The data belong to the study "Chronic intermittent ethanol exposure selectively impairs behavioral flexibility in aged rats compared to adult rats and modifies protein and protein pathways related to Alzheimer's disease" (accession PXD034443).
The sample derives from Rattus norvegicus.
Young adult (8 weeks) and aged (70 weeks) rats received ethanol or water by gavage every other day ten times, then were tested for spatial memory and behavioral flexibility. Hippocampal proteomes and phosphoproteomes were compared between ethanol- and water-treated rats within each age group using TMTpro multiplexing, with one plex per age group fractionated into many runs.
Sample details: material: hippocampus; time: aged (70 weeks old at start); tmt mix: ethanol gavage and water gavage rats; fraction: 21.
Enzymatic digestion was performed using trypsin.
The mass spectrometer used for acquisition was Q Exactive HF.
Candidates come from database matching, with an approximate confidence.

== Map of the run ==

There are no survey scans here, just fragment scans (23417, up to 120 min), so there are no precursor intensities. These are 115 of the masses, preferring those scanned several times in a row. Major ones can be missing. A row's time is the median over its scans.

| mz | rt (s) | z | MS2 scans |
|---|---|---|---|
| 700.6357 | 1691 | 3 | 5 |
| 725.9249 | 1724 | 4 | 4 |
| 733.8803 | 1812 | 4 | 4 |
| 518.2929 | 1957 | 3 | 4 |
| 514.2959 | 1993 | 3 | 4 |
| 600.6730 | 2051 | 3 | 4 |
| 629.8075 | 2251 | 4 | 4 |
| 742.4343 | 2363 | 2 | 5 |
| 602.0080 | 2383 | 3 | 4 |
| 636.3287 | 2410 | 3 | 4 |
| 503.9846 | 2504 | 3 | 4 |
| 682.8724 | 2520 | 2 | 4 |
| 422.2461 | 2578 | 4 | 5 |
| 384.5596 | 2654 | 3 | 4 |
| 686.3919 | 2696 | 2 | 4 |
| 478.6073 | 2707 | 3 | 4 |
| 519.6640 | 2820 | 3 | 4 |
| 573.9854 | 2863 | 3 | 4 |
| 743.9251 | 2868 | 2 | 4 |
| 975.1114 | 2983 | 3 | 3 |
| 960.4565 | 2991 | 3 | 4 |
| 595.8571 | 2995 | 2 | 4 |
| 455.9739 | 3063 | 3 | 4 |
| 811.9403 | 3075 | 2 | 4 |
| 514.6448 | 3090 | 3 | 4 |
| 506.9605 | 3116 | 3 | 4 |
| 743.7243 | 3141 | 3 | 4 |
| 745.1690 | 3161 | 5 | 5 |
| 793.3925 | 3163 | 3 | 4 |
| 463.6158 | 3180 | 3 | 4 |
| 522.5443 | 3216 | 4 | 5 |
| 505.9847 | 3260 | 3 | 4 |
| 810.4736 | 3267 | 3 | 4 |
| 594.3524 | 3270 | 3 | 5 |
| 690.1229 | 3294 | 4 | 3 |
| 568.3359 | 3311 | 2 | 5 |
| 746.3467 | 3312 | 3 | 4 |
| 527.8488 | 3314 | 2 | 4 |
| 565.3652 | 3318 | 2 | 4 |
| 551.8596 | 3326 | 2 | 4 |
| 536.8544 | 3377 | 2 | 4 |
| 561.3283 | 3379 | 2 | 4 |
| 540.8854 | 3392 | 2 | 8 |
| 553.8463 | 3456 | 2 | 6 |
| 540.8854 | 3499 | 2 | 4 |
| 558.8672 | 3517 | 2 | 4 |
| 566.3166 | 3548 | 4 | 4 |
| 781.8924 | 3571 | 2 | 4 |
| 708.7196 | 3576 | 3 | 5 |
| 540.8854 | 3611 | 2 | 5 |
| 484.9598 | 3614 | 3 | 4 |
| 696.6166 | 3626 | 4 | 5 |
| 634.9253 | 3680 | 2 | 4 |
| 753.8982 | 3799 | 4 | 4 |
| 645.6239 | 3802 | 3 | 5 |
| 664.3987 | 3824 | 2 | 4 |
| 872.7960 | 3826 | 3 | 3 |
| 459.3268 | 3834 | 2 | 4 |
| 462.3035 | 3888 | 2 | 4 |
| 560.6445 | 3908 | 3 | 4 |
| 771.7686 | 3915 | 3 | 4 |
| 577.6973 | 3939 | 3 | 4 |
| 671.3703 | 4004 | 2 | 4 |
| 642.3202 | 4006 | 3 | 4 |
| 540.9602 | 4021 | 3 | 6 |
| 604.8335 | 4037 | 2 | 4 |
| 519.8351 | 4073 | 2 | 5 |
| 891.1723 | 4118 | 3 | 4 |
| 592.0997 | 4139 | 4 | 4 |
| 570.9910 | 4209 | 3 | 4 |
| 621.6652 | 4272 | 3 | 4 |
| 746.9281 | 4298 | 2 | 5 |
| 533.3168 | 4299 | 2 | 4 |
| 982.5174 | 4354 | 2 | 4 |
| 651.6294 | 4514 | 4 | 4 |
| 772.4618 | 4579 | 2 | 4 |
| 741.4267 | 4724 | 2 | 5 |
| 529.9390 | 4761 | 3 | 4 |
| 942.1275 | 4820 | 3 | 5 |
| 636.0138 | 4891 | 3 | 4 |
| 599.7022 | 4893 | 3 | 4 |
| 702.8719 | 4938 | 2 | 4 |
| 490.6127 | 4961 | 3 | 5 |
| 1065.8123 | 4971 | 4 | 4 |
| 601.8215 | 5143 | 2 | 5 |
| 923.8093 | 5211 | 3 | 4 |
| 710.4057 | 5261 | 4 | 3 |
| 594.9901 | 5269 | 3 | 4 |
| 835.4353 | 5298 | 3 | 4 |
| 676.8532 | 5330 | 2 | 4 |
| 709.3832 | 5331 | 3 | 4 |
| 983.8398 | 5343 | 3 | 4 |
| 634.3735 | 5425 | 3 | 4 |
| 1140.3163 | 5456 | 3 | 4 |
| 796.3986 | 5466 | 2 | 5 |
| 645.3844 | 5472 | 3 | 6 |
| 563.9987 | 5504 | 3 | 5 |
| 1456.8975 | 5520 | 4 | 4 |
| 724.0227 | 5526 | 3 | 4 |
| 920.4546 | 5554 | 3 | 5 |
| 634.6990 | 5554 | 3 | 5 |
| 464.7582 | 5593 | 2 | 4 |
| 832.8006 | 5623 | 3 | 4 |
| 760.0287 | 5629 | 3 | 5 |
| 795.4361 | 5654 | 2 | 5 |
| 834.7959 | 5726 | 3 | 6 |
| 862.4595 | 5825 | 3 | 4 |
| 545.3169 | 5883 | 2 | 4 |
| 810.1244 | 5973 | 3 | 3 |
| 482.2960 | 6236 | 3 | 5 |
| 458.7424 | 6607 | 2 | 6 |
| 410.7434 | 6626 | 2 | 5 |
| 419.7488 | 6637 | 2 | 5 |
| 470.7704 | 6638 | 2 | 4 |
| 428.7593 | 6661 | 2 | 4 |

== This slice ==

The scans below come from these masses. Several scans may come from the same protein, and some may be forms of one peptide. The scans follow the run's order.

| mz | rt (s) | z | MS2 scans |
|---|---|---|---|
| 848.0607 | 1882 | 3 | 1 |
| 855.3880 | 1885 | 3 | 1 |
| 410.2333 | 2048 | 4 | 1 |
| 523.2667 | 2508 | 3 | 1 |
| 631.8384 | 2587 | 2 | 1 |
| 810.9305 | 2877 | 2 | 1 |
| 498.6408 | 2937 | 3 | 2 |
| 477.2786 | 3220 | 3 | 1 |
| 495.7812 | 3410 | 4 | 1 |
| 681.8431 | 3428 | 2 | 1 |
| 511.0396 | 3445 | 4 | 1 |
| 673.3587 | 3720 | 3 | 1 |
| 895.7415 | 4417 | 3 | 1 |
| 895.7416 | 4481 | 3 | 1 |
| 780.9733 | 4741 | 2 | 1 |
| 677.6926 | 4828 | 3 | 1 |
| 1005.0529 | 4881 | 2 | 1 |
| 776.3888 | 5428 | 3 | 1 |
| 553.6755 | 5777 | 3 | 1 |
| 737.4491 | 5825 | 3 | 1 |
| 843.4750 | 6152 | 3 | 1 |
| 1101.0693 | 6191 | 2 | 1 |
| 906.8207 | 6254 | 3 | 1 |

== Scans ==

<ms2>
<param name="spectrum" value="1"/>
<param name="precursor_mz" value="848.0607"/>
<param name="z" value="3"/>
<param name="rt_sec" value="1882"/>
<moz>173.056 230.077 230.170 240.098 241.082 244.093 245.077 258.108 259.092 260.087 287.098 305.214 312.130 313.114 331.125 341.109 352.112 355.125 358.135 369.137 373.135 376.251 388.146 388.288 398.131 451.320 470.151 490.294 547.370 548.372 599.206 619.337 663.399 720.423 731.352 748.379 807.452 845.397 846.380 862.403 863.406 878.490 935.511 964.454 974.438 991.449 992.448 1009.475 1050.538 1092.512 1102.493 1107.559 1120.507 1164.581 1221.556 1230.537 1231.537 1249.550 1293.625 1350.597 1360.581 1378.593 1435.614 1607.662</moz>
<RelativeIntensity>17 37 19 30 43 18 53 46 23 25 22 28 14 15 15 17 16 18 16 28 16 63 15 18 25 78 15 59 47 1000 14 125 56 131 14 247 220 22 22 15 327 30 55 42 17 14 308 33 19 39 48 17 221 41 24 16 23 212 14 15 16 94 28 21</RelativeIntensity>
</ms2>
Ranking:
1) (tmtpro)-ANEEDEQEEGGDGASGDPK(tmtpro) (firm)
Explained peaks:
* 173.056 = int GD
* 230.077 = int GGD
* 240.098 = int EQ-18
* 241.082 = int EE-18
* 244.093 = int NE
* 245.077 = int ED
* 258.108 = int EQ
* 259.092 = int EE
* 260.087 = int SGD
* 287.098 = int GGDG
* 305.214 = whole tag
* 331.125 = int DGAS
* 355.125 = int NEE-18
* 373.135 = int NEE
* 376.251 = b(1)
* 451.320 = y(1)
* 490.294 = b(2)
* 548.372 = y(2)
* 619.337 = b(3)
* 663.399 = y(3)
* 720.423 = y(4)
* 731.352 = b(4)-17
* 748.379 = b(4)
* 807.452 = y(5)
* 845.397 = b(5)-18
* 846.380 = b(5)-17
* 863.406 = b(5)
* 878.490 = y(6)
* 935.511 = y(7)
* 964.454 = a(6)
* 974.438 = b(6)-18
* 992.448 = b(6)
* 1050.538 = y(8)
* 1092.512 = a(7)
* 1102.493 = b(7)-18
* 1107.559 = y(9)
* 1120.507 = b(7)
* 1164.581 = y(10)
* 1221.556 = a(8)
* 1231.537 = b(8)-18
* 1249.550 = b(8)
* 1293.625 = y(11)
* 1350.597 = a(9)
* 1360.581 = b(9)-18
* 1378.593 = b(9)
* 1435.614 = b(10)
* 1607.662 = b(12)

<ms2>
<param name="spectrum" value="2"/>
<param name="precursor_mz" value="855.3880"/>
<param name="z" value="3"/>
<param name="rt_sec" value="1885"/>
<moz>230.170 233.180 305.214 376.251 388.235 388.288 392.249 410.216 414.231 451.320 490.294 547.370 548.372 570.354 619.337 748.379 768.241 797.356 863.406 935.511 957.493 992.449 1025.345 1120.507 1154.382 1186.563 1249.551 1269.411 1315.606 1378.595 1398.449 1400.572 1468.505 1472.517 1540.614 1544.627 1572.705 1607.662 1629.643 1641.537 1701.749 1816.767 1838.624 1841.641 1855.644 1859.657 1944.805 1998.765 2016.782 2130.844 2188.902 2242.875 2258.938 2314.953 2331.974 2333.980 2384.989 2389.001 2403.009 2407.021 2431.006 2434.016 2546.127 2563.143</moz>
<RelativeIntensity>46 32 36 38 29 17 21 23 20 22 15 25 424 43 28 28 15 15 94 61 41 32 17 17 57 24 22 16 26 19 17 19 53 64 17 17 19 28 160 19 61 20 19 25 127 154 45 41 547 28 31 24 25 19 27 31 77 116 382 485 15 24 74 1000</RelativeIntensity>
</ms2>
Relative to scan 1, the neutral mass is about 21.98 Da heavier. Shared peaks include that scan's b(4), b(5), b(6), b(7), b(8), y(1), y(2) and y(7). Shifted by that mass: that scan's b(9) to 1400.572, b(12) to 1629.643, y(11) to 1315.606.
Ranking:
1) (tmtpro)-ANEEDEQEEGGDGASGDPK(tmtpro) plus a sodium ion in place of a proton (+21.982 Da), site not determined (good)
Explained peaks:
* 305.214 = whole tag
* 376.251 = b(1)
* 451.320 = y(1)
* 490.294 = b(2)
* 548.372 = y(2)
* 619.337 = b(3)
* 748.379 = b(4)
* 863.406 = b(5)
* 935.511 = y(7)
* 992.449 = b(6)
* 1120.507 = b(7)
* 1249.551 = b(8)
* 1315.606 = y(11)
* 1400.572 = b(9)
* 1572.705 = y(13)
* 1629.643 = b(12)
* 1701.749 = y(14)
* 1816.767 = y(15)
* 1998.765 = b(17)-18
* 2016.782 = b(17)
* 2188.902 = y(18)

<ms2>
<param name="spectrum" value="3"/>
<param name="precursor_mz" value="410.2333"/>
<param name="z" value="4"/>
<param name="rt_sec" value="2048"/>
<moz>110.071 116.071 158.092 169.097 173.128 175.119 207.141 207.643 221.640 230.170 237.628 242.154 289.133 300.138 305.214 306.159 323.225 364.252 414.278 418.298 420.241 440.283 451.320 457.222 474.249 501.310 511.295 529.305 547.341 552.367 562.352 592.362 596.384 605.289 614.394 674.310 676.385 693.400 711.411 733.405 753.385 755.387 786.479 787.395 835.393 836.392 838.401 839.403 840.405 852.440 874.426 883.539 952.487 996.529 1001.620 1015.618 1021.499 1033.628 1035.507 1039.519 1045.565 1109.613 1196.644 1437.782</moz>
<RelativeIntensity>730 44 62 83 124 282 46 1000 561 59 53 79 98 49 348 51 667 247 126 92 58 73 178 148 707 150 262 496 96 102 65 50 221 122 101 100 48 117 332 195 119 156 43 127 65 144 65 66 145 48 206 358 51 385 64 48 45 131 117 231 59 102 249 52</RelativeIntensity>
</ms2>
Ranking:
1) (tmtpro)-LEEGPPHTK(tmtpro) plus a sodium ion in place of a proton (+21.982 Da), site not determined (fair)
Explained peaks:
* 110.071 = H immonium
* 305.214 = whole tag
* 418.298 = b(1)
* 451.320 = y(1)
* 547.341 = b(2)
* 552.367 = y(2)
* 755.387 = b(4)
* 786.479 = y(4)
* 852.440 = b(5)
* 883.539 = y(5)

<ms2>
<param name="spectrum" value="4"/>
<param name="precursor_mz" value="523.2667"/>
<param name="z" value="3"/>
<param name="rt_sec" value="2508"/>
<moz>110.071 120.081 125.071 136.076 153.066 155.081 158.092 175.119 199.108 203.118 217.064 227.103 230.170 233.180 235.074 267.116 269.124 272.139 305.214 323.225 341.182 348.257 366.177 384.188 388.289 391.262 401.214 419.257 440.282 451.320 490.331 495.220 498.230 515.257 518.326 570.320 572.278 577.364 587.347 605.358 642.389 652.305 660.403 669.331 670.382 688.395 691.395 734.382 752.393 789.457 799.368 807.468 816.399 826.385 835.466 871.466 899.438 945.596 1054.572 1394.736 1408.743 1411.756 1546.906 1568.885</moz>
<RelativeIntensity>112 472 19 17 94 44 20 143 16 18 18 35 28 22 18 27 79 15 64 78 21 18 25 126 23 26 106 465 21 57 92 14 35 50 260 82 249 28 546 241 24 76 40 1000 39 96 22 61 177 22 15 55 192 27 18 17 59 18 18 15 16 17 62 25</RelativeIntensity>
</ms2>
Ranking:
1) (tmtpro)-NVSM(ox)FPGNPER (firm)
Explained peaks:
* 120.081 = F immonium
* 155.081 = int PG
* 158.092 = y(1)-17
* 175.119 = y(1)
* 199.108 = int PE-28
* 217.064 = int SM(ox)-18
* 227.103 = int PE
* 235.074 = int SM(ox)
* 269.124 = int PGN
* 305.214 = whole tag
* 366.177 = int PGNP
* 384.188 = y(3)-17
* 391.262 = a(1)
* 401.214 = y(3)
* 419.257 = b(1)
* 490.331 = a(2)
* 495.220 = int PGNPE
* 498.230 = y(4)-17
* 515.257 = y(4)
* 518.326 = b(2)
* 572.278 = y(5)
* 577.364 = a(3)
* 587.347 = b(3)-18
* 605.358 = b(3)
* 652.305 = y(6)-17
* 669.331 = y(6)
* 688.395 = b(4)-64
* 734.382 = b(4)-18
* 752.393 = b(4)
* 799.368 = y(7)-17
* 816.399 = y(7)
* 835.466 = b(5)-64
* 899.438 = y(8)-64

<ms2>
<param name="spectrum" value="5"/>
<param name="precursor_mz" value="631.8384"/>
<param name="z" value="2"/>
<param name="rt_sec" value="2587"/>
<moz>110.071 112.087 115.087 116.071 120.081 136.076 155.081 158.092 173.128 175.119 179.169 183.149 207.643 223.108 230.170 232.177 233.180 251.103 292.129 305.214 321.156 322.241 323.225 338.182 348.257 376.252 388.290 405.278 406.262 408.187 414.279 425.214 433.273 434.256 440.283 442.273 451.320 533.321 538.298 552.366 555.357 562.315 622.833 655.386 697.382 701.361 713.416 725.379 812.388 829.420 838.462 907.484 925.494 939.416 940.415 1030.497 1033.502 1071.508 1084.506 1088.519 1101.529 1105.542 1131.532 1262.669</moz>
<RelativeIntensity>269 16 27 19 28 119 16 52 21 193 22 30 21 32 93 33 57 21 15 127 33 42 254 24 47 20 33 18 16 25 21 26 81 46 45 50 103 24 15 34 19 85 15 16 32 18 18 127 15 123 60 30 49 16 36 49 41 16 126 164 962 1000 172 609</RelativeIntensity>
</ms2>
Ranking:
1) (tmtpro)-EQYLSYR (firm)
Explained peaks:
* 112.087 = R-17 immonium
* 136.076 = Y immonium
* 158.092 = y(1)-17
* 175.119 = y(1)
* 305.214 = whole tag
* 321.156 = y(2)-17
* 338.182 = y(2)
* 406.262 = a(1)
* 408.187 = y(3)-17
* 425.214 = y(3)
* 434.256 = b(1)
* 538.298 = y(4)
* 562.315 = b(2)
* 622.833 = precursor-18(2+)
* 697.382 = a(3)
* 701.361 = y(5)
* 725.379 = b(3)
* 812.388 = y(6)-17
* 829.420 = y(6)
* 838.462 = b(4)
* 907.484 = b(5)-18
* 925.494 = b(5)
* 1262.669 = precursor

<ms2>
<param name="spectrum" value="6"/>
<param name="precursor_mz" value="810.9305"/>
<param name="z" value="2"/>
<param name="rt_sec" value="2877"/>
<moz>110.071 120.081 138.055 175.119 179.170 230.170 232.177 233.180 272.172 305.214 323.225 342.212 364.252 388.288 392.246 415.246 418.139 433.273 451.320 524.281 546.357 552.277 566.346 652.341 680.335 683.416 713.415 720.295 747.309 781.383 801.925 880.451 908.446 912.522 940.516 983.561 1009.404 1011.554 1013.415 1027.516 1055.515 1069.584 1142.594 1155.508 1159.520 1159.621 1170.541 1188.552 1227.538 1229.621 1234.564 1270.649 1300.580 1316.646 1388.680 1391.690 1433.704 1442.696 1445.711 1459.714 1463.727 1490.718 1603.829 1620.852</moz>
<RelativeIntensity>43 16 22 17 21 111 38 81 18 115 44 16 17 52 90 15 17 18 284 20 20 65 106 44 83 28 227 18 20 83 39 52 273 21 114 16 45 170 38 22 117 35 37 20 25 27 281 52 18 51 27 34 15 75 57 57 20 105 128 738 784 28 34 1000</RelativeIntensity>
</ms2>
Ranking:
1) (tmtpro)-SC(cam)QEVFDK(tmtpro) (firm)
Explained peaks:
* 120.081 = F immonium
* 305.214 = whole tag
* 364.252 = a(1)
* 392.246 = b(1)
* 418.139 = int C(cam)QE
* 451.320 = y(1)
* 524.281 = a(2)
* 552.277 = b(2)
* 566.346 = y(2)
* 652.341 = a(3)
* 680.335 = b(3)
* 713.415 = y(3)
* 801.925 = precursor-18(2+)
* 880.451 = a(5)
* 908.446 = b(5)
* 1027.516 = a(6)
* 1055.515 = b(6)
* 1069.584 = y(6)
* 1170.541 = b(7)
* 1229.621 = y(7)
* 1620.852 = precursor

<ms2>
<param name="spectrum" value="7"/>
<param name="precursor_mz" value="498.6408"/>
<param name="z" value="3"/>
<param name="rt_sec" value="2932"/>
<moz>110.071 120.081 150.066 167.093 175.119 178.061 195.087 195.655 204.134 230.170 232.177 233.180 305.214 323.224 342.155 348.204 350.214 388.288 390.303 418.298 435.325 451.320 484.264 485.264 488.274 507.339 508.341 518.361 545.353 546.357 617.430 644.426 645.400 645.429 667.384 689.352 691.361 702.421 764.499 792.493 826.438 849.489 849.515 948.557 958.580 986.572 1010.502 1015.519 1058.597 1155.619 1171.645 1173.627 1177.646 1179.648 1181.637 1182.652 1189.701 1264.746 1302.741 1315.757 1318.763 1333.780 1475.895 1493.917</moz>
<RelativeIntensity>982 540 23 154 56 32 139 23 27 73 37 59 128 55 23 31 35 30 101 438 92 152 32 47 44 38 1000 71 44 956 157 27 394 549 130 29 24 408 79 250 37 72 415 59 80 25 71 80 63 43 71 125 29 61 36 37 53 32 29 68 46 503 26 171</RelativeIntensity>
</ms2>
Ranking:
1) (tmtpro)-LQVFGHGK(tmtpro) (firm)
Explained peaks:
* 110.071 = H immonium
* 120.081 = F immonium
* 167.093 = int GH-28
* 195.087 = int GH
* 305.214 = whole tag
* 342.155 = int FGH
* 390.303 = a(1)
* 418.298 = b(1)
* 451.320 = y(1)
* 508.341 = y(2)
* 518.361 = a(2)
* 546.357 = b(2)
* 617.430 = a(3)
* 645.400 = y(3)
* 645.429 = b(3)
* 702.421 = y(4)
* 764.499 = a(4)
* 792.493 = b(4)
* 849.489 = y(5)
* 849.515 = b(5)
* 948.557 = y(6)
* 958.580 = a(6)
* 986.572 = b(6)
* 1493.917 = precursor

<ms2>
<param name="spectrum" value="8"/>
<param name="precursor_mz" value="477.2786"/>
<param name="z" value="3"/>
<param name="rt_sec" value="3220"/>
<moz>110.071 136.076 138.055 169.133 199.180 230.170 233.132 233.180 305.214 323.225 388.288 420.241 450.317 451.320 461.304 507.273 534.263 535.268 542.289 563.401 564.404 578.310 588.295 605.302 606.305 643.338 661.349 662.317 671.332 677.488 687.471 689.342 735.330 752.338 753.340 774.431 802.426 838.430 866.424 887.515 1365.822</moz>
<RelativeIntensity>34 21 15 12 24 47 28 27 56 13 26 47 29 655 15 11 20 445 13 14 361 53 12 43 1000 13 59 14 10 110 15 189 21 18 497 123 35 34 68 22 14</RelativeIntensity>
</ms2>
Ranking:
1) (tmtpro)-DDAM(ox)LLK(tmtpro) (firm)
Explained peaks:
* 305.214 = whole tag
* 420.241 = b(1)
* 451.320 = y(1)
* 507.273 = a(2)
* 535.268 = b(2)
* 564.404 = y(2)
* 578.310 = a(3)
* 588.295 = b(3)-18
* 606.305 = b(3)
* 677.488 = y(3)
* 689.342 = b(4)-64
* 735.330 = b(4)-18
* 753.340 = b(4)
* 802.426 = b(5)-64
* 838.430 = a(5)
* 866.424 = b(5)

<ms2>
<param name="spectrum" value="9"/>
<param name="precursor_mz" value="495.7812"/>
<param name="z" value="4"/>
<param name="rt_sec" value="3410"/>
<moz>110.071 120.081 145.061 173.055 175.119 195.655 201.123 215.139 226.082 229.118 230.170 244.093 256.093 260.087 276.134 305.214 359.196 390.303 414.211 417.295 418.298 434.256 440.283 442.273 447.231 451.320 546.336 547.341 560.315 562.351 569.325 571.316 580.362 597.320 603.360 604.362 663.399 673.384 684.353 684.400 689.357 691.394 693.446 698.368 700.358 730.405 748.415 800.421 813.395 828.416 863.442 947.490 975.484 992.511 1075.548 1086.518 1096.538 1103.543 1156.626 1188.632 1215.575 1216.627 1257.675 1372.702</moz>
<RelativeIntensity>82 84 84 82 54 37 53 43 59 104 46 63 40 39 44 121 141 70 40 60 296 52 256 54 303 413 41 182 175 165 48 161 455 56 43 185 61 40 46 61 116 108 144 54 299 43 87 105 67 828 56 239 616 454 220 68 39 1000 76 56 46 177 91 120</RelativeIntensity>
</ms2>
Ranking:
1) (tmtpro)-EHEQFQLAIEK(tmtpro) (firm)
Explained peaks:
* 110.071 = H immonium
* 120.081 = F immonium
* 276.134 = int QF
* 305.214 = whole tag
* 434.256 = b(1)
* 451.320 = y(1)
* 562.351 = y(2)-18
* 571.316 = b(2)
* 580.362 = y(2)
* 693.446 = y(3)
* 700.358 = b(3)
* 800.421 = a(4)
* 828.416 = b(4)
* 947.490 = a(5)
* 975.484 = b(5)
* 1075.548 = a(6)
* 1086.518 = b(6)-17
* 1103.543 = b(6)
* 1188.632 = a(7)
* 1216.627 = b(7)

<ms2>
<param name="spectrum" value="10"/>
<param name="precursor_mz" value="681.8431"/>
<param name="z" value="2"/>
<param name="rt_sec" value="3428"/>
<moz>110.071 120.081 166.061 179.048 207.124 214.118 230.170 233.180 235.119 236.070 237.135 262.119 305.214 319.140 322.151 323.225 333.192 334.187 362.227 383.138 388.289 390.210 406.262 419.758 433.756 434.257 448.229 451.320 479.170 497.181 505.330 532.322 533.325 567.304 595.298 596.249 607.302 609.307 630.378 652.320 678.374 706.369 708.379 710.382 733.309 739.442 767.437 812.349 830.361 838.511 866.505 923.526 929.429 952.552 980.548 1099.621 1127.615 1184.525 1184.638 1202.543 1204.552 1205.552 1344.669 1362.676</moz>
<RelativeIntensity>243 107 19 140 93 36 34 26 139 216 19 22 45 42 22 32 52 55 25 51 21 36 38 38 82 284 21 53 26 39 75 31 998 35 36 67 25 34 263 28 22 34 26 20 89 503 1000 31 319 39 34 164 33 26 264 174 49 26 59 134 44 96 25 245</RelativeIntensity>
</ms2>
Ranking:
1) (tmtpro)-EVPHVGGFGC(cam) (firm)
Explained peaks:
* 110.071 = H immonium
* 120.081 = F immonium
* 179.048 = y(1)
* 207.124 = int PH-28
* 214.118 = int VGG
* 235.119 = int PH
* 236.070 = y(2)
* 237.135 = int HV
* 262.119 = int GGF
* 305.214 = whole tag
* 319.140 = int GGFG
* 334.187 = int VPH
* 383.138 = y(3)
* 406.262 = a(1)
* 433.756 = b(5)(2+)
* 434.257 = b(1)
* 448.229 = int PHVGG
* 497.181 = y(5)
* 505.330 = a(2)
* 533.325 = b(2)
* 595.298 = int PHVGGF
* 596.249 = y(6)
* 630.378 = b(3)
* 733.309 = y(7)
* 739.442 = a(4)
* 767.437 = b(4)
* 830.361 = y(8)
* 838.511 = a(5)
* 866.505 = b(5)
* 923.526 = b(6)
* 929.429 = y(9)
* 952.552 = a(7)
* 980.548 = b(7)
* 1099.621 = a(8)
* 1127.615 = b(8)
* 1184.638 = b(9)
* 1362.676 = precursor

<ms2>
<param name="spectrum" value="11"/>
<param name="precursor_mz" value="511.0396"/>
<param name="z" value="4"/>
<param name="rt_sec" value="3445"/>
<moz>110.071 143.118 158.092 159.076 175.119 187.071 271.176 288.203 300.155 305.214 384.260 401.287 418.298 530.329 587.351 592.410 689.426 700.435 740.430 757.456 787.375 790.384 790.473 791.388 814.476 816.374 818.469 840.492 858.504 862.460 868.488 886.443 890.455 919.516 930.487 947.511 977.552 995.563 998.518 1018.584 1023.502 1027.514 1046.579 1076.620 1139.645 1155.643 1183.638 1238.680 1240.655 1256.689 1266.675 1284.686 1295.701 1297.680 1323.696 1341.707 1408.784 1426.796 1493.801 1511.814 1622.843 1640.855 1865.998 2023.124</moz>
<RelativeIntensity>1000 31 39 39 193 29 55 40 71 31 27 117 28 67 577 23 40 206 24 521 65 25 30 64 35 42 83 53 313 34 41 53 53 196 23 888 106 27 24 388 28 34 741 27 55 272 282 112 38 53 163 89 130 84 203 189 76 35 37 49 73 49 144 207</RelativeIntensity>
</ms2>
Ranking:
1) (tmtpro)-LRDEEVHTGLGELLR (firm)
Explained peaks:
* 110.071 = H immonium
* 158.092 = y(1)-17
* 159.076 = int TG
* 175.119 = y(1)
* 187.071 = int GE
* 271.176 = y(2)-17
* 288.203 = y(2)
* 300.155 = int LGE
* 305.214 = whole tag
* 384.260 = y(3)-17
* 401.287 = y(3)
* 418.298 = b(1)
* 530.329 = y(4)
* 587.351 = y(5)
* 689.426 = b(3)
* 700.435 = y(6)
* 740.430 = y(7)-17
* 757.456 = y(7)
* 790.473 = a(4)
* 818.469 = b(4)
* 840.492 = y(8)-18
* 858.504 = y(8)
* 919.516 = a(5)
* 930.487 = b(5)-17
* 947.511 = b(5)
* 977.552 = y(9)-18
* 995.563 = y(9)
* 1018.584 = a(6)
* 1046.579 = b(6)
* 1076.620 = y(10)-18
* 1155.643 = a(7)
* 1183.638 = b(7)
* 1256.689 = a(8)
* 1266.675 = b(8)-18
* 1284.686 = b(8)
* 1323.696 = b(9)-18
* 1341.707 = b(9)
* 1493.801 = b(11)-18
* 1511.814 = b(11)
* 1622.843 = b(12)-18
* 1640.855 = b(12)

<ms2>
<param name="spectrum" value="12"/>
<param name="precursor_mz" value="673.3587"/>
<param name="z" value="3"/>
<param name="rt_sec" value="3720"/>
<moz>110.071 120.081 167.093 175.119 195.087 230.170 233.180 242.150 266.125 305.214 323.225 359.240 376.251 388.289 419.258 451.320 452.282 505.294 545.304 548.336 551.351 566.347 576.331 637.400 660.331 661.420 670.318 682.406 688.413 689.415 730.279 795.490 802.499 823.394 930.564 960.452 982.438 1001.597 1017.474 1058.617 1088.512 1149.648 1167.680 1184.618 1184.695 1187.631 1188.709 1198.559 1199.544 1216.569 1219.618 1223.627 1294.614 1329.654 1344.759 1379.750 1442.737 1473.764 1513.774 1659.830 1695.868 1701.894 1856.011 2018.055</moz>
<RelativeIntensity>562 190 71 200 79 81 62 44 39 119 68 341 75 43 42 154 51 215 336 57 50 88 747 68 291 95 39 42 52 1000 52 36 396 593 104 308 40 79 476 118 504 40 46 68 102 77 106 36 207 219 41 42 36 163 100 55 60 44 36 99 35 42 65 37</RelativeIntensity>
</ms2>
Ranking:
1) (tmtpro)-AEALLQAGHYDADAIR (firm)
Explained peaks:
* 110.071 = H immonium
* 167.093 = int GH-28
* 175.119 = y(1)
* 195.087 = int GH
* 242.150 = int LQ
* 266.125 = int AGH
* 305.214 = whole tag
* 359.240 = y(3)
* 376.251 = b(1)
* 505.294 = b(2)
* 545.304 = y(5)
* 548.336 = a(3)
* 576.331 = b(3)
* 660.331 = y(6)
* 661.420 = a(4)
* 689.415 = b(4)
* 802.499 = b(5)
* 823.394 = y(7)
* 930.564 = b(6)
* 960.452 = y(8)
* 1001.597 = b(7)
* 1017.474 = y(9)
* 1058.617 = b(8)
* 1088.512 = y(10)
* 1198.559 = y(11)-18
* 1199.544 = y(11)-17
* 1216.569 = y(11)
* 1329.654 = y(12)
* 1442.737 = y(13)
* 1473.764 = b(11)
* 1513.774 = y(14)
* 1659.830 = b(13)
* 2018.055 = precursor

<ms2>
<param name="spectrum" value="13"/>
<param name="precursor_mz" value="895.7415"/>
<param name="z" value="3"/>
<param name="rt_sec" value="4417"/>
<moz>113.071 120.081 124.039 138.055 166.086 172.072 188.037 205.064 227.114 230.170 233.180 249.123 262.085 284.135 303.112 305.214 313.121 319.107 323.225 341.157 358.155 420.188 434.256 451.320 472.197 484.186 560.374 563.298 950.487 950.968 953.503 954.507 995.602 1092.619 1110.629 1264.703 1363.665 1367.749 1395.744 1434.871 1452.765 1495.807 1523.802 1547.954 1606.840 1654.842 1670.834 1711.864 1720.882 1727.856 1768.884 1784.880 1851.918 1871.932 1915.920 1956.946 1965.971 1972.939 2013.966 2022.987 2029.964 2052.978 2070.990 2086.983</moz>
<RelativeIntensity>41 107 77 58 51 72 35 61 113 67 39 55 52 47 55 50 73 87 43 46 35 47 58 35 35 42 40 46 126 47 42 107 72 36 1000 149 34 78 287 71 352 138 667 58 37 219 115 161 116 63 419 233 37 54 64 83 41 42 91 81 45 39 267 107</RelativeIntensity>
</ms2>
Ranking:
1) (tmtpro)-EEK(tmtpro)DPGMGAMGGMGGGMGGGM(ox)F (good)
Explained peaks:
* 120.081 = F immonium
* 166.086 = y(1)
* 172.072 = int GGG
* 205.064 = int GM(ox)
* 249.123 = y(2)-64
* 262.085 = int GGM(ox)
* 303.112 = int GGMG
* 305.214 = whole tag
* 313.121 = y(2)
* 319.107 = int GGGM(ox)
* 420.188 = y(5)-64
* 434.256 = b(1)
* 484.186 = y(5)
* 563.298 = b(2)
* 995.602 = b(3)
* 1092.619 = b(4)-18
* 1110.629 = b(4)
* 1264.703 = b(6)
* 1367.749 = a(7)
* 1395.744 = b(7)
* 1452.765 = b(8)
* 1495.807 = a(9)
* 1523.802 = b(9)
* 1654.842 = b(10)
* 1711.864 = b(11)
* 1768.884 = b(12)
* 1956.946 = b(14)
* 2013.966 = b(15)
* 2052.978 = b(16)-18
* 2070.990 = b(16)

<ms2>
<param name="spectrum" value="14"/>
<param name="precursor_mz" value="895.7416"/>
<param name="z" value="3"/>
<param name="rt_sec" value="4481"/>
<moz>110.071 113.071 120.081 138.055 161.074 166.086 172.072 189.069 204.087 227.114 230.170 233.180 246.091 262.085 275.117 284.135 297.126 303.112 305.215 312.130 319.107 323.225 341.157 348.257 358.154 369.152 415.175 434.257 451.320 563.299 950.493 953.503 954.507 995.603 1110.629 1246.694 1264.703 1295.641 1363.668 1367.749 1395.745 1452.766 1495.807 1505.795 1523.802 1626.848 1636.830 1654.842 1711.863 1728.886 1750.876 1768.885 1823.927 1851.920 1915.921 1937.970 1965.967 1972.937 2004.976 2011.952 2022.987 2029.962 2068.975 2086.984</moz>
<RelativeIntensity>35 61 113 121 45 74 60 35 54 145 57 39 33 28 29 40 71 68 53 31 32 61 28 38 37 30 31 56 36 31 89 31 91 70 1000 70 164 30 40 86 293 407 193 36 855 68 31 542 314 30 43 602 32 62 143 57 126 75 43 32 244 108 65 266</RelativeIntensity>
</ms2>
Same precursor as scan 13. A modification may sit on another residue here, which would move the fragments between the two sites. Shared peaks include scan 13's b(6), b(7), b(8), b(9), b(10), b(11), b(12) and y(1).
Ranking:
1) (tmtpro)-EEK(tmtpro)DPGMGAMGGM(ox)GGGMGGGMF (firm)
Explained peaks:
* 120.081 = F immonium
* 161.074 = int GM-28
* 166.086 = y(1)
* 172.072 = int GGG
* 189.069 = int GM
* 246.091 = int GMG
* 262.085 = int GGM(ox)
* 297.126 = y(2)
* 303.112 = int GGGM
* 305.215 = whole tag
* 319.107 = int GGM(ox)G
* 434.257 = b(1)
* 563.299 = b(2)
* 995.603 = b(3)
* 1110.629 = b(4)
* 1246.694 = b(6)-18
* 1264.703 = b(6)
* 1367.749 = a(7)
* 1395.745 = b(7)
* 1452.766 = b(8)
* 1495.807 = a(9)
* 1505.795 = b(9)-18
* 1523.802 = b(9)
* 1626.848 = a(10)
* 1636.830 = b(10)-18
* 1654.842 = b(10)
* 1711.863 = b(11)
* 1750.876 = b(12)-18
* 1768.885 = b(12)
* 1851.920 = b(13)-64
* 1915.921 = b(13)
* 1965.967 = b(15)-64
* 1972.937 = b(14)
* 2011.952 = b(15)-18
* 2022.987 = b(16)-64
* 2029.962 = b(15)
* 2068.975 = b(16)-18
* 2086.984 = b(16)

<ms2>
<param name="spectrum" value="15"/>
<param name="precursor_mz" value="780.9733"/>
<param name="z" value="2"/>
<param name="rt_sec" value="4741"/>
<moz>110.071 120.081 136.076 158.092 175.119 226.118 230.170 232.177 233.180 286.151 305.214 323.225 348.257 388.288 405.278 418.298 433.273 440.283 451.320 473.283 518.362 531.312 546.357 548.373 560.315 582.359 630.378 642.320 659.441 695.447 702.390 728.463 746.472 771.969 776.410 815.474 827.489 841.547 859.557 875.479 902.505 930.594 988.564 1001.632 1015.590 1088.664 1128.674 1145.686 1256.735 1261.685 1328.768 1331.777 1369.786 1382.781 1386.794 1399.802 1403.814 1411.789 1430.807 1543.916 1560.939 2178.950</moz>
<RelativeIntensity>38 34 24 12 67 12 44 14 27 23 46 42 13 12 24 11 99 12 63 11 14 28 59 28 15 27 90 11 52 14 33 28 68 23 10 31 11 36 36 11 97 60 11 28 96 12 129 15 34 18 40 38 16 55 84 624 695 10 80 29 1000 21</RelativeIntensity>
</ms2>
Ranking:
1) (tmtpro)-QLLSLAASGLQR (firm)
Explained peaks:
* 158.092 = y(1)-17
* 175.119 = y(1)
* 286.151 = y(2)-17
* 305.214 = whole tag
* 405.278 = a(1)
* 433.273 = b(1)
* 473.283 = y(4)
* 518.362 = a(2)
* 546.357 = b(2)
* 560.315 = y(5)
* 659.441 = b(3)
* 702.390 = y(7)
* 728.463 = b(4)-18
* 746.472 = b(4)
* 771.969 = precursor-18(2+)
* 815.474 = y(8)
* 841.547 = b(5)-18
* 859.557 = b(5)
* 902.505 = y(9)
* 930.594 = b(6)
* 1001.632 = b(7)
* 1015.590 = y(10)
* 1088.664 = b(8)
* 1128.674 = y(11)
* 1145.686 = b(9)
* 1560.939 = precursor

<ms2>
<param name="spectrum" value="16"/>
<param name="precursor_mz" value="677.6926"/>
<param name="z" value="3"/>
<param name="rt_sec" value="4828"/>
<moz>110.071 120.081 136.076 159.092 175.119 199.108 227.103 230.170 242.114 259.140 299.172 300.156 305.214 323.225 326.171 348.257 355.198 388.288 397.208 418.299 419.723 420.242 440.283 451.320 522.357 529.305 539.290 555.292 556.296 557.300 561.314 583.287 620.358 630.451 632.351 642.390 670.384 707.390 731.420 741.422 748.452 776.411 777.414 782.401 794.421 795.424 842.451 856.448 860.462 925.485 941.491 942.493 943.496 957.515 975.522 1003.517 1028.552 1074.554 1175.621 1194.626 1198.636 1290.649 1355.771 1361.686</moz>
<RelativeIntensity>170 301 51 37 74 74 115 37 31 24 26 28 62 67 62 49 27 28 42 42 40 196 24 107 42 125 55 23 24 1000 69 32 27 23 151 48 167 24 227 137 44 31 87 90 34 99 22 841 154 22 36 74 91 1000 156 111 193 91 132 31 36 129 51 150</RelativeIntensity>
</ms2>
Ranking:
1) (tmtpro)-N(deam)HIADFAPEVAWVTR (firm)
Explained peaks:
* 110.071 = H immonium
* 120.081 = F immonium
* 159.092 = W immonium
* 175.119 = y(1)
* 199.108 = int PE-28
* 227.103 = int PE
* 259.140 = y(2)-17
* 300.156 = int IAD
* 305.214 = whole tag
* 326.171 = int PEV
* 397.208 = int APEV
* 419.723 = b(5)-18(2+)
* 420.242 = b(1)
* 529.305 = a(2)
* 539.290 = b(2)-18
* 557.300 = b(2)
* 561.314 = y(4)
* 583.287 = int PEVAW
* 632.351 = y(5)
* 642.390 = a(3)
* 670.384 = b(3)
* 731.420 = y(6)
* 741.422 = b(4)
* 842.451 = y(7)-18
* 856.448 = b(5)
* 860.462 = y(7)
* 957.515 = y(8)
* 975.522 = a(6)
* 1003.517 = b(6)
* 1028.552 = y(9)
* 1074.554 = b(7)
* 1175.621 = y(10)
* 1290.649 = y(11)
* 1361.686 = y(12)

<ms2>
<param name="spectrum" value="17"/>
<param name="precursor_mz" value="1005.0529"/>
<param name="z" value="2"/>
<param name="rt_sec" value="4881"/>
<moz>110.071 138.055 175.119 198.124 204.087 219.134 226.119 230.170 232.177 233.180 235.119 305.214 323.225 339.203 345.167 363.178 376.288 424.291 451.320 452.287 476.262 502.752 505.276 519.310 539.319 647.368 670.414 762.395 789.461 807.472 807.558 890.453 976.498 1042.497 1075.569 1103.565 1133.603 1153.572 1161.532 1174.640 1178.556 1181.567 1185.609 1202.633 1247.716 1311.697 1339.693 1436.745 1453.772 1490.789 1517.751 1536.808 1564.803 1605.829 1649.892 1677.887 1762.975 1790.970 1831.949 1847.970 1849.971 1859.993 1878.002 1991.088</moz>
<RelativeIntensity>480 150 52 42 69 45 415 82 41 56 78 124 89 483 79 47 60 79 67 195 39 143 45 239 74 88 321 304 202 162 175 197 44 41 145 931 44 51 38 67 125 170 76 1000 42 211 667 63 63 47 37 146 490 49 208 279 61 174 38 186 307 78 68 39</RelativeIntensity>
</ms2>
Ranking:
1) (tmtpro)-VDQDQNVVHPQLLSL (firm)
Explained peaks:
* 110.071 = H immonium
* 198.124 = int PQ-28
* 219.134 = y(2)
* 226.119 = int PQ
* 235.119 = int HP
* 305.214 = whole tag
* 339.203 = int PQL
* 363.178 = int HPQ
* 376.288 = a(1)
* 452.287 = int PQLL
* 476.262 = int HPQL
* 519.310 = b(2)
* 539.319 = int PQLLS
* 647.368 = b(3)
* 670.414 = y(6)
* 762.395 = b(4)
* 789.461 = y(7)-18
* 807.472 = y(7)
* 890.453 = b(5)
* 1075.569 = a(7)
* 1103.565 = b(7)
* 1174.640 = a(8)
* 1185.609 = b(8)-17
* 1202.633 = b(8)
* 1247.716 = y(11)
* 1311.697 = a(9)
* 1339.693 = b(9)
* 1436.745 = b(10)
* 1490.789 = y(13)
* 1536.808 = a(11)
* 1564.803 = b(11)
* 1605.829 = y(14)
* 1649.892 = a(12)
* 1677.887 = b(12)
* 1762.975 = a(13)
* 1790.970 = b(13)
* 1859.993 = b(14)-18
* 1878.002 = b(14)

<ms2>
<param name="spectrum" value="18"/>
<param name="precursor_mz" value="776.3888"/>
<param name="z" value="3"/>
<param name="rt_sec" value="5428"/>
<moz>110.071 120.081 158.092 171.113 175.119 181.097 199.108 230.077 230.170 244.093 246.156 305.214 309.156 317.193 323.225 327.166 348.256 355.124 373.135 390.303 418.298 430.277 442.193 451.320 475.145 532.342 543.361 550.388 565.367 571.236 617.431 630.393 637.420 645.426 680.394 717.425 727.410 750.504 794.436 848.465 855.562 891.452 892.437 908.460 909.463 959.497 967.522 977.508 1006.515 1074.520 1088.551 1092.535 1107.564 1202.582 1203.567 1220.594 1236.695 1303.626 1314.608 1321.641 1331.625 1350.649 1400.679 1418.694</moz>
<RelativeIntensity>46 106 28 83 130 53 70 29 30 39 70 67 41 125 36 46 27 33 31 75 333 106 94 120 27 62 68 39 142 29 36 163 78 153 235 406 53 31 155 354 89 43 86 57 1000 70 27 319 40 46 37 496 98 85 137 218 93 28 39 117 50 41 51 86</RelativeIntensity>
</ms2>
Ranking:
1) (tmtpro)-IFDNDPTQDEMSSLLAAR (firm)
Explained peaks:
* 120.081 = F immonium
* 158.092 = y(1)-17
* 171.113 = int PT-28
* 175.119 = y(1)
* 181.097 = int PT-18
* 199.108 = int PT
* 230.077 = int DN
* 244.093 = int QD
* 246.156 = y(2)
* 305.214 = whole tag
* 309.156 = int PTQ-18
* 317.193 = y(3)
* 327.166 = int PTQ
* 355.124 = int QDE-18
* 373.135 = int QDE
* 390.303 = a(1)
* 418.298 = b(1)
* 430.277 = y(4)
* 442.193 = int DPTQ
* 543.361 = y(5)
* 565.367 = b(2)
* 571.236 = int PTQDE
* 630.393 = y(6)
* 680.394 = b(3)
* 717.425 = y(7)
* 794.436 = b(4)
* 848.465 = y(8)
* 891.452 = b(5)-18
* 892.437 = b(5)-17
* 909.463 = b(5)
* 959.497 = y(9)-18
* 977.508 = y(9)
* 1006.515 = b(6)
* 1074.520 = y(10)-18
* 1092.535 = y(10)
* 1107.564 = b(7)
* 1202.582 = y(11)-18
* 1203.567 = y(11)-17
* 1220.594 = y(11)
* 1303.626 = y(12)-18
* 1321.641 = y(12)
* 1350.649 = b(9)
* 1400.679 = y(13)-18
* 1418.694 = y(13)

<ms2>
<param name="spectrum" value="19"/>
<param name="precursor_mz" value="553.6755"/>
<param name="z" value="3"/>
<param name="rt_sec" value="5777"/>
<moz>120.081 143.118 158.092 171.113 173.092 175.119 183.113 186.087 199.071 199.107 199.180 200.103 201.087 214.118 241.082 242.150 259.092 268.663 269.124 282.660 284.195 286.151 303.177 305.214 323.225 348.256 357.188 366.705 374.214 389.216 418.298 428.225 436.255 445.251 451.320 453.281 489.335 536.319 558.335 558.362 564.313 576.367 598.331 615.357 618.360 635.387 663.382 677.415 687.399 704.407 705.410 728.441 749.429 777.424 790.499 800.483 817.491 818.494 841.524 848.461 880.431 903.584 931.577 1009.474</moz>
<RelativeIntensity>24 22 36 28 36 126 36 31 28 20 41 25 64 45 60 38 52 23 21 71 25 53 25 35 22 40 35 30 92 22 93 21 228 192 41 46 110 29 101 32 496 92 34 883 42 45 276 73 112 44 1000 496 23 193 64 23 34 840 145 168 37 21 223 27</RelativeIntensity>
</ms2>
Ranking:
1) (tmtpro)-LASELLLGLAAQR (firm)
Explained peaks:
* 143.118 = int LG-28
* 158.092 = y(1)-17
* 171.113 = int LG
* 175.119 = y(1)
* 200.103 = int AQ
* 242.150 = int GLA
* 284.195 = int LLG
* 286.151 = y(2)-17
* 303.177 = y(2)
* 305.214 = whole tag
* 357.188 = y(3)-17
* 374.214 = y(3)
* 418.298 = b(1)
* 428.225 = y(4)-17
* 445.251 = y(4)
* 489.335 = b(2)
* 558.335 = y(5)
* 558.362 = b(3)-18
* 576.367 = b(3)
* 598.331 = y(6)-17
* 615.357 = y(6)
* 677.415 = a(4)
* 687.399 = b(4)-18
* 705.410 = b(4)
* 728.441 = y(7)
* 790.499 = a(5)
* 800.483 = b(5)-18
* 818.494 = b(5)
* 841.524 = y(8)
* 903.584 = a(6)
* 931.577 = b(6)

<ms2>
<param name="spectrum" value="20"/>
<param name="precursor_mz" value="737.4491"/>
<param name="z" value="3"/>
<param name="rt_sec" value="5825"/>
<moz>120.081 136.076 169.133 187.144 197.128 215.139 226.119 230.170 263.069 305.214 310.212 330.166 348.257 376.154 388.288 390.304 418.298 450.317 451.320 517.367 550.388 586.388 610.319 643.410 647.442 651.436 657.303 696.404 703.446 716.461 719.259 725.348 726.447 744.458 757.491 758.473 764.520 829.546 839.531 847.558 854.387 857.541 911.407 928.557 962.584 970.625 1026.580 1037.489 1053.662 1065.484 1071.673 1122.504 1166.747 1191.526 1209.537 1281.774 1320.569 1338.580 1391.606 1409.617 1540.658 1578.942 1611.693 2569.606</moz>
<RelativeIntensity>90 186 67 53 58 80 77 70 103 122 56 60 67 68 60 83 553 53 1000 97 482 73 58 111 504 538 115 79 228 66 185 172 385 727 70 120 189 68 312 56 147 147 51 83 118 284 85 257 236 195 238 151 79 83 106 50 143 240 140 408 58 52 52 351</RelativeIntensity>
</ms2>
Ranking:
1) (tmtpro)-IPAGTILTLDM(ox)LTVK(tmtpro) (firm)
Explained peaks:
* 187.144 = int TI-28
* 197.128 = int TI-18
* 215.139 = int TI
* 226.119 = int PAG
* 263.069 = int DM(ox)
* 305.214 = whole tag
* 330.166 = int TLD
* 376.154 = int LDM(ox)
* 390.304 = a(1)
* 418.298 = b(1)
* 451.320 = y(1)
* 550.388 = y(2)
* 586.388 = b(3)
* 643.410 = b(4)
* 651.436 = y(3)
* 716.461 = a(5)
* 726.447 = b(5)-18
* 744.458 = b(5)
* 764.520 = y(4)
* 829.546 = a(6)
* 839.531 = b(6)-18
* 847.558 = y(5)-64
* 857.541 = b(6)
* 962.584 = y(6)-64
* 970.625 = b(7)
* 1026.580 = y(6)
* 1053.662 = b(8)-18
* 1071.673 = b(8)
* 1166.747 = b(9)-18
* 1281.774 = b(10)-18

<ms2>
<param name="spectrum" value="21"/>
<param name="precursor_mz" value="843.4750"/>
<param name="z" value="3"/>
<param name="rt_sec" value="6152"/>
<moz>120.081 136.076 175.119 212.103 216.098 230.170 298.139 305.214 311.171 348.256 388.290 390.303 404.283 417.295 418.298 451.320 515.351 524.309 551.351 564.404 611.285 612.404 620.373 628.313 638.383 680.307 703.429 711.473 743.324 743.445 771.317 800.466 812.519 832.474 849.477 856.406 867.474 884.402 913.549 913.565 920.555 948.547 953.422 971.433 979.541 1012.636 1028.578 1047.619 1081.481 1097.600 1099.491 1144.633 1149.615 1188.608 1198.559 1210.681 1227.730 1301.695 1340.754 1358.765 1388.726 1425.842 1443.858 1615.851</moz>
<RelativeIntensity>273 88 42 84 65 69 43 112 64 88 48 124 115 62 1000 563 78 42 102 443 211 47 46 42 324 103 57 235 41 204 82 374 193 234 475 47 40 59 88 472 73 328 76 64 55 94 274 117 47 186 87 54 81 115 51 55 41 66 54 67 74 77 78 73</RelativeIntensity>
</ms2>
Ranking:
1) (tmtpro)-IPPMGLDC(cam)LSQVTTFLK(tmtpro) (firm)
Explained peaks:
* 120.081 = F immonium
* 216.098 = int SQ
* 305.214 = whole tag
* 390.303 = a(1)
* 418.298 = b(1)
* 451.320 = y(1)
* 515.351 = b(2)
* 564.404 = y(2)
* 611.285 = int PPMGLD
* 612.404 = b(3)
* 711.473 = y(3)
* 743.445 = b(4)
* 800.466 = b(5)
* 812.519 = y(4)
* 913.549 = b(6)
* 913.565 = y(5)
* 1012.636 = y(6)
* 1028.578 = b(7)
* 1188.608 = b(8)
* 1227.730 = y(8)
* 1301.695 = b(9)
* 1388.726 = b(10)
* 1615.851 = b(12)

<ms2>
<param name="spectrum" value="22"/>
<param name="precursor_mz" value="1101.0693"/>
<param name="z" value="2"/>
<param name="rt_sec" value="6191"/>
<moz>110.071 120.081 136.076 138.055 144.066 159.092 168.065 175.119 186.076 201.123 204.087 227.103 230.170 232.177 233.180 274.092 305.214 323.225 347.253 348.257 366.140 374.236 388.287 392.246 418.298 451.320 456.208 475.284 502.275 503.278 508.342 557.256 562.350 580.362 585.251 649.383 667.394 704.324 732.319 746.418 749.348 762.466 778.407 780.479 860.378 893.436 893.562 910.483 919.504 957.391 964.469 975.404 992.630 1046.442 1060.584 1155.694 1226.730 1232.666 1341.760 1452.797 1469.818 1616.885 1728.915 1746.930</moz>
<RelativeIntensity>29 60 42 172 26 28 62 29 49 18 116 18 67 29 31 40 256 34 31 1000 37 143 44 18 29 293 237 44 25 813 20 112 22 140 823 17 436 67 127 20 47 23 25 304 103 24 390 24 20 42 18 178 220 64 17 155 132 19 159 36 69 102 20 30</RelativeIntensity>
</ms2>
Ranking:
1) (tmtpro)-C(triox)EFQDAYVLLSEK(tmtpro) (good)
Explained peaks:
* 120.081 = F immonium
* 136.076 = Y immonium
* 201.123 = int LS
* 305.214 = whole tag
* 451.320 = y(1)
* 456.208 = b(1)
* 557.256 = a(2)
* 562.350 = y(2)-18
* 580.362 = y(2)
* 585.251 = b(2)
* 649.383 = y(3)-18
* 667.394 = y(3)
* 704.324 = a(3)
* 732.319 = b(3)
* 762.466 = y(4)-18
* 780.479 = y(4)
* 860.378 = b(4)
* 893.562 = y(5)
* 957.391 = b(5)-18
* 975.404 = b(5)
* 992.630 = y(6)
* 1046.442 = b(6)
* 1155.694 = y(7)
* 1226.730 = y(8)
* 1341.760 = y(9)
* 1452.797 = y(10)-17
* 1469.818 = y(10)
* 1616.885 = y(11)
* 1728.915 = y(12)-17

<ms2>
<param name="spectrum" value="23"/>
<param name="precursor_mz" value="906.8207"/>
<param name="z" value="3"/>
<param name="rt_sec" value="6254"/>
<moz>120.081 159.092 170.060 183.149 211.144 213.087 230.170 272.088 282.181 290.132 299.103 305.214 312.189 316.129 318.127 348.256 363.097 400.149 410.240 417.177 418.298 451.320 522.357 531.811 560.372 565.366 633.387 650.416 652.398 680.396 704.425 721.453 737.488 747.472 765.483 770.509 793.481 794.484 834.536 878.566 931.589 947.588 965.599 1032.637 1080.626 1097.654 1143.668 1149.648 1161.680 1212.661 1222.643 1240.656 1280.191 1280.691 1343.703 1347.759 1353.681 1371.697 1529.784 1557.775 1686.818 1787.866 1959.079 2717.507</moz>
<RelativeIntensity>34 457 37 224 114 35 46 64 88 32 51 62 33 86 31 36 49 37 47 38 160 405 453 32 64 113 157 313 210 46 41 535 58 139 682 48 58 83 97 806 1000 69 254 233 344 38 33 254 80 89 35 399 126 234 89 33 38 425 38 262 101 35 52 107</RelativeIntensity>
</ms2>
Ranking:
1) (tmtpro)-LFSLLSDC(cam)MWETPIAQAK(tmtpro) (firm)
Explained peaks:
* 120.081 = F immonium
* 159.092 = W immonium
* 183.149 = int PI-28
* 211.144 = int PI
* 282.181 = int PIA
* 290.132 = int MW-28
* 305.214 = whole tag
* 312.189 = int TPI
* 316.129 = int WE
* 318.127 = int MW
* 363.097 = int SDC(cam)
* 410.240 = int PIAQ
* 417.177 = int WET
* 418.298 = b(1)
* 451.320 = y(1)
* 522.357 = y(2)
* 565.366 = b(2)
* 633.387 = y(3)-17
* 650.416 = y(3)
* 652.398 = b(3)
* 704.425 = y(4)-17
* 721.453 = y(4)
* 737.488 = a(4)
* 747.472 = b(4)-18
* 765.483 = b(4)
* 834.536 = y(5)
* 878.566 = b(5)
* 931.589 = y(6)
* 947.588 = b(6)-18
* 965.599 = b(6)
* 1032.637 = y(7)
* 1080.626 = b(7)
* 1143.668 = y(8)-18
* 1161.680 = y(8)
* 1212.661 = a(8)
* 1222.643 = b(8)-18
* 1240.656 = b(8)
* 1343.703 = a(9)
* 1347.759 = y(9)
* 1353.681 = b(9)-18
* 1371.697 = b(9)
* 1529.784 = a(10)
* 1557.775 = b(10)
* 1686.818 = b(11)
* 1787.866 = b(12)

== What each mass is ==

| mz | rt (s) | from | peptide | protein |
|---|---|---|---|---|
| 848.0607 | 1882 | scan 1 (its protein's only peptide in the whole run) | (tmtpro)-ANEEDEQEEGGDGASGDPK(tmtpro) | Pdap1 (rests on one peptide) |
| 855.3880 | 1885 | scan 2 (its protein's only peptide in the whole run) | (tmtpro)-ANEEDEQEEGGDGASGDPK(tmtpro) plus a sodium ion in place of a proton (+21.982 Da), site not determined | Pdap1 (rests on one peptide) |
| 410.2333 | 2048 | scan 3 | (tmtpro)-LEEGPPHTK(tmtpro), carrying a sodium ion in place of a proton (+21.982 Da) at an undetermined site (uncertain) | Slc12a5 (or a close relative), if the peptide is right |
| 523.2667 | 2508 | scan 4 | (tmtpro)-NVSM(ox)FPGNPER | Slc12a5 |
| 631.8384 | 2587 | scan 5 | (tmtpro)-EQYLSYR | Nup58 |
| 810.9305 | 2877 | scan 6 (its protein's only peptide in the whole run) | (tmtpro)-SC(cam)QEVFDK(tmtpro) | B4gat1 (rests on one peptide) |
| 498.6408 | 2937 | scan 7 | (tmtpro)-LQVFGHGK(tmtpro) | Slc12a5 (or a close relative) |
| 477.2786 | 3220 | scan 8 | (tmtpro)-DDAM(ox)LLK(tmtpro) | Hspd1 |
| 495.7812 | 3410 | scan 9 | (tmtpro)-EHEQFQLAIEK(tmtpro) | Kalrn |
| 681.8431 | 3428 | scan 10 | (tmtpro)-EVPHVGGFGC(cam) | Atp2b3 |
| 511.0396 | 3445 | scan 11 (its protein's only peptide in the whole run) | (tmtpro)-LRDEEVHTGLGELLR | Serpinh1 (rests on one peptide) |
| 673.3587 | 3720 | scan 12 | (tmtpro)-AEALLQAGHYDADAIR | Kalrn |
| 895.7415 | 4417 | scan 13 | (tmtpro)-EEK(tmtpro)DPGMGAMGGMGGGMGGGM(ox)F | Hspd1 |
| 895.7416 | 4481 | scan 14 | (tmtpro)-EEK(tmtpro)DPGMGAMGGM(ox)GGGMGGGMF | Hspd1 |
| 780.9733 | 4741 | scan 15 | (tmtpro)-QLLSLAASGLQR | Nup58 |
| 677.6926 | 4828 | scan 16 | (tmtpro)-N(deam)HIADFAPEVAWVTR | Eprs1 |
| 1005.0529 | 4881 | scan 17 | (tmtpro)-VDQDQNVVHPQLLSL | Slc12a5 |
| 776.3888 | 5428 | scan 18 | (tmtpro)-IFDNDPTQDEMSSLLAAR | Kalrn |
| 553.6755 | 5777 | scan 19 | (tmtpro)-LASELLLGLAAQR | Herc1 |
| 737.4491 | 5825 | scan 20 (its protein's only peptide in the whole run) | (tmtpro)-IPAGTILTLDM(ox)LTVK(tmtpro) | Nans (rests on one peptide) |
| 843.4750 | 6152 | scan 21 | (tmtpro)-IPPMGLDC(cam)LSQVTTFLK(tmtpro) | Herc1 |
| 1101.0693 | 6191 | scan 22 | (tmtpro)-C(triox)EFQDAYVLLSEK(tmtpro) | Hspd1 |
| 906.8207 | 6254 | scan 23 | (tmtpro)-LFSLLSDC(cam)MWETPIAQAK(tmtpro) | Herc1 |

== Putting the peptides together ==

- Scans 4, 7 and 17: 3 peptides of Solute carrier family 12 member 5 (Slc12a5, Q63633). These scans cover residues 545-552, 703-717 and 833-843 of its 1139 residues. 1 of the peptides could also come from a close relative. Scan 3 may belong here too.
- Scans 5 and 15: 2 peptides of Nucleoporin p58/p45 (Nup58, P70581). These scans cover residues 278-289 and 401-407 of its 585 residues.
- Scans 8, 13, 14 and 22: 3 peptides of 60 kDa heat shock protein, mitochondrial (Hspd1, P63039). These scans cover residues 237-249, 353-359 and 552-573 of its 573 residues.
- Scans 9, 12 and 18: 3 peptides of Kalirin (Kalrn, P97924). These scans cover residues 914-924, 936-951 and 1818-1835 of its 2959 residues.
- Scans 19, 21 and 23: 3 peptides of HECT and RLD domain containing E3 ubiquitin protein ligase family member 1 (Herc1, A0A0G2JTT6). These scans cover residues 214-230, 246-258 and 1982-1999 of its 4869 residues.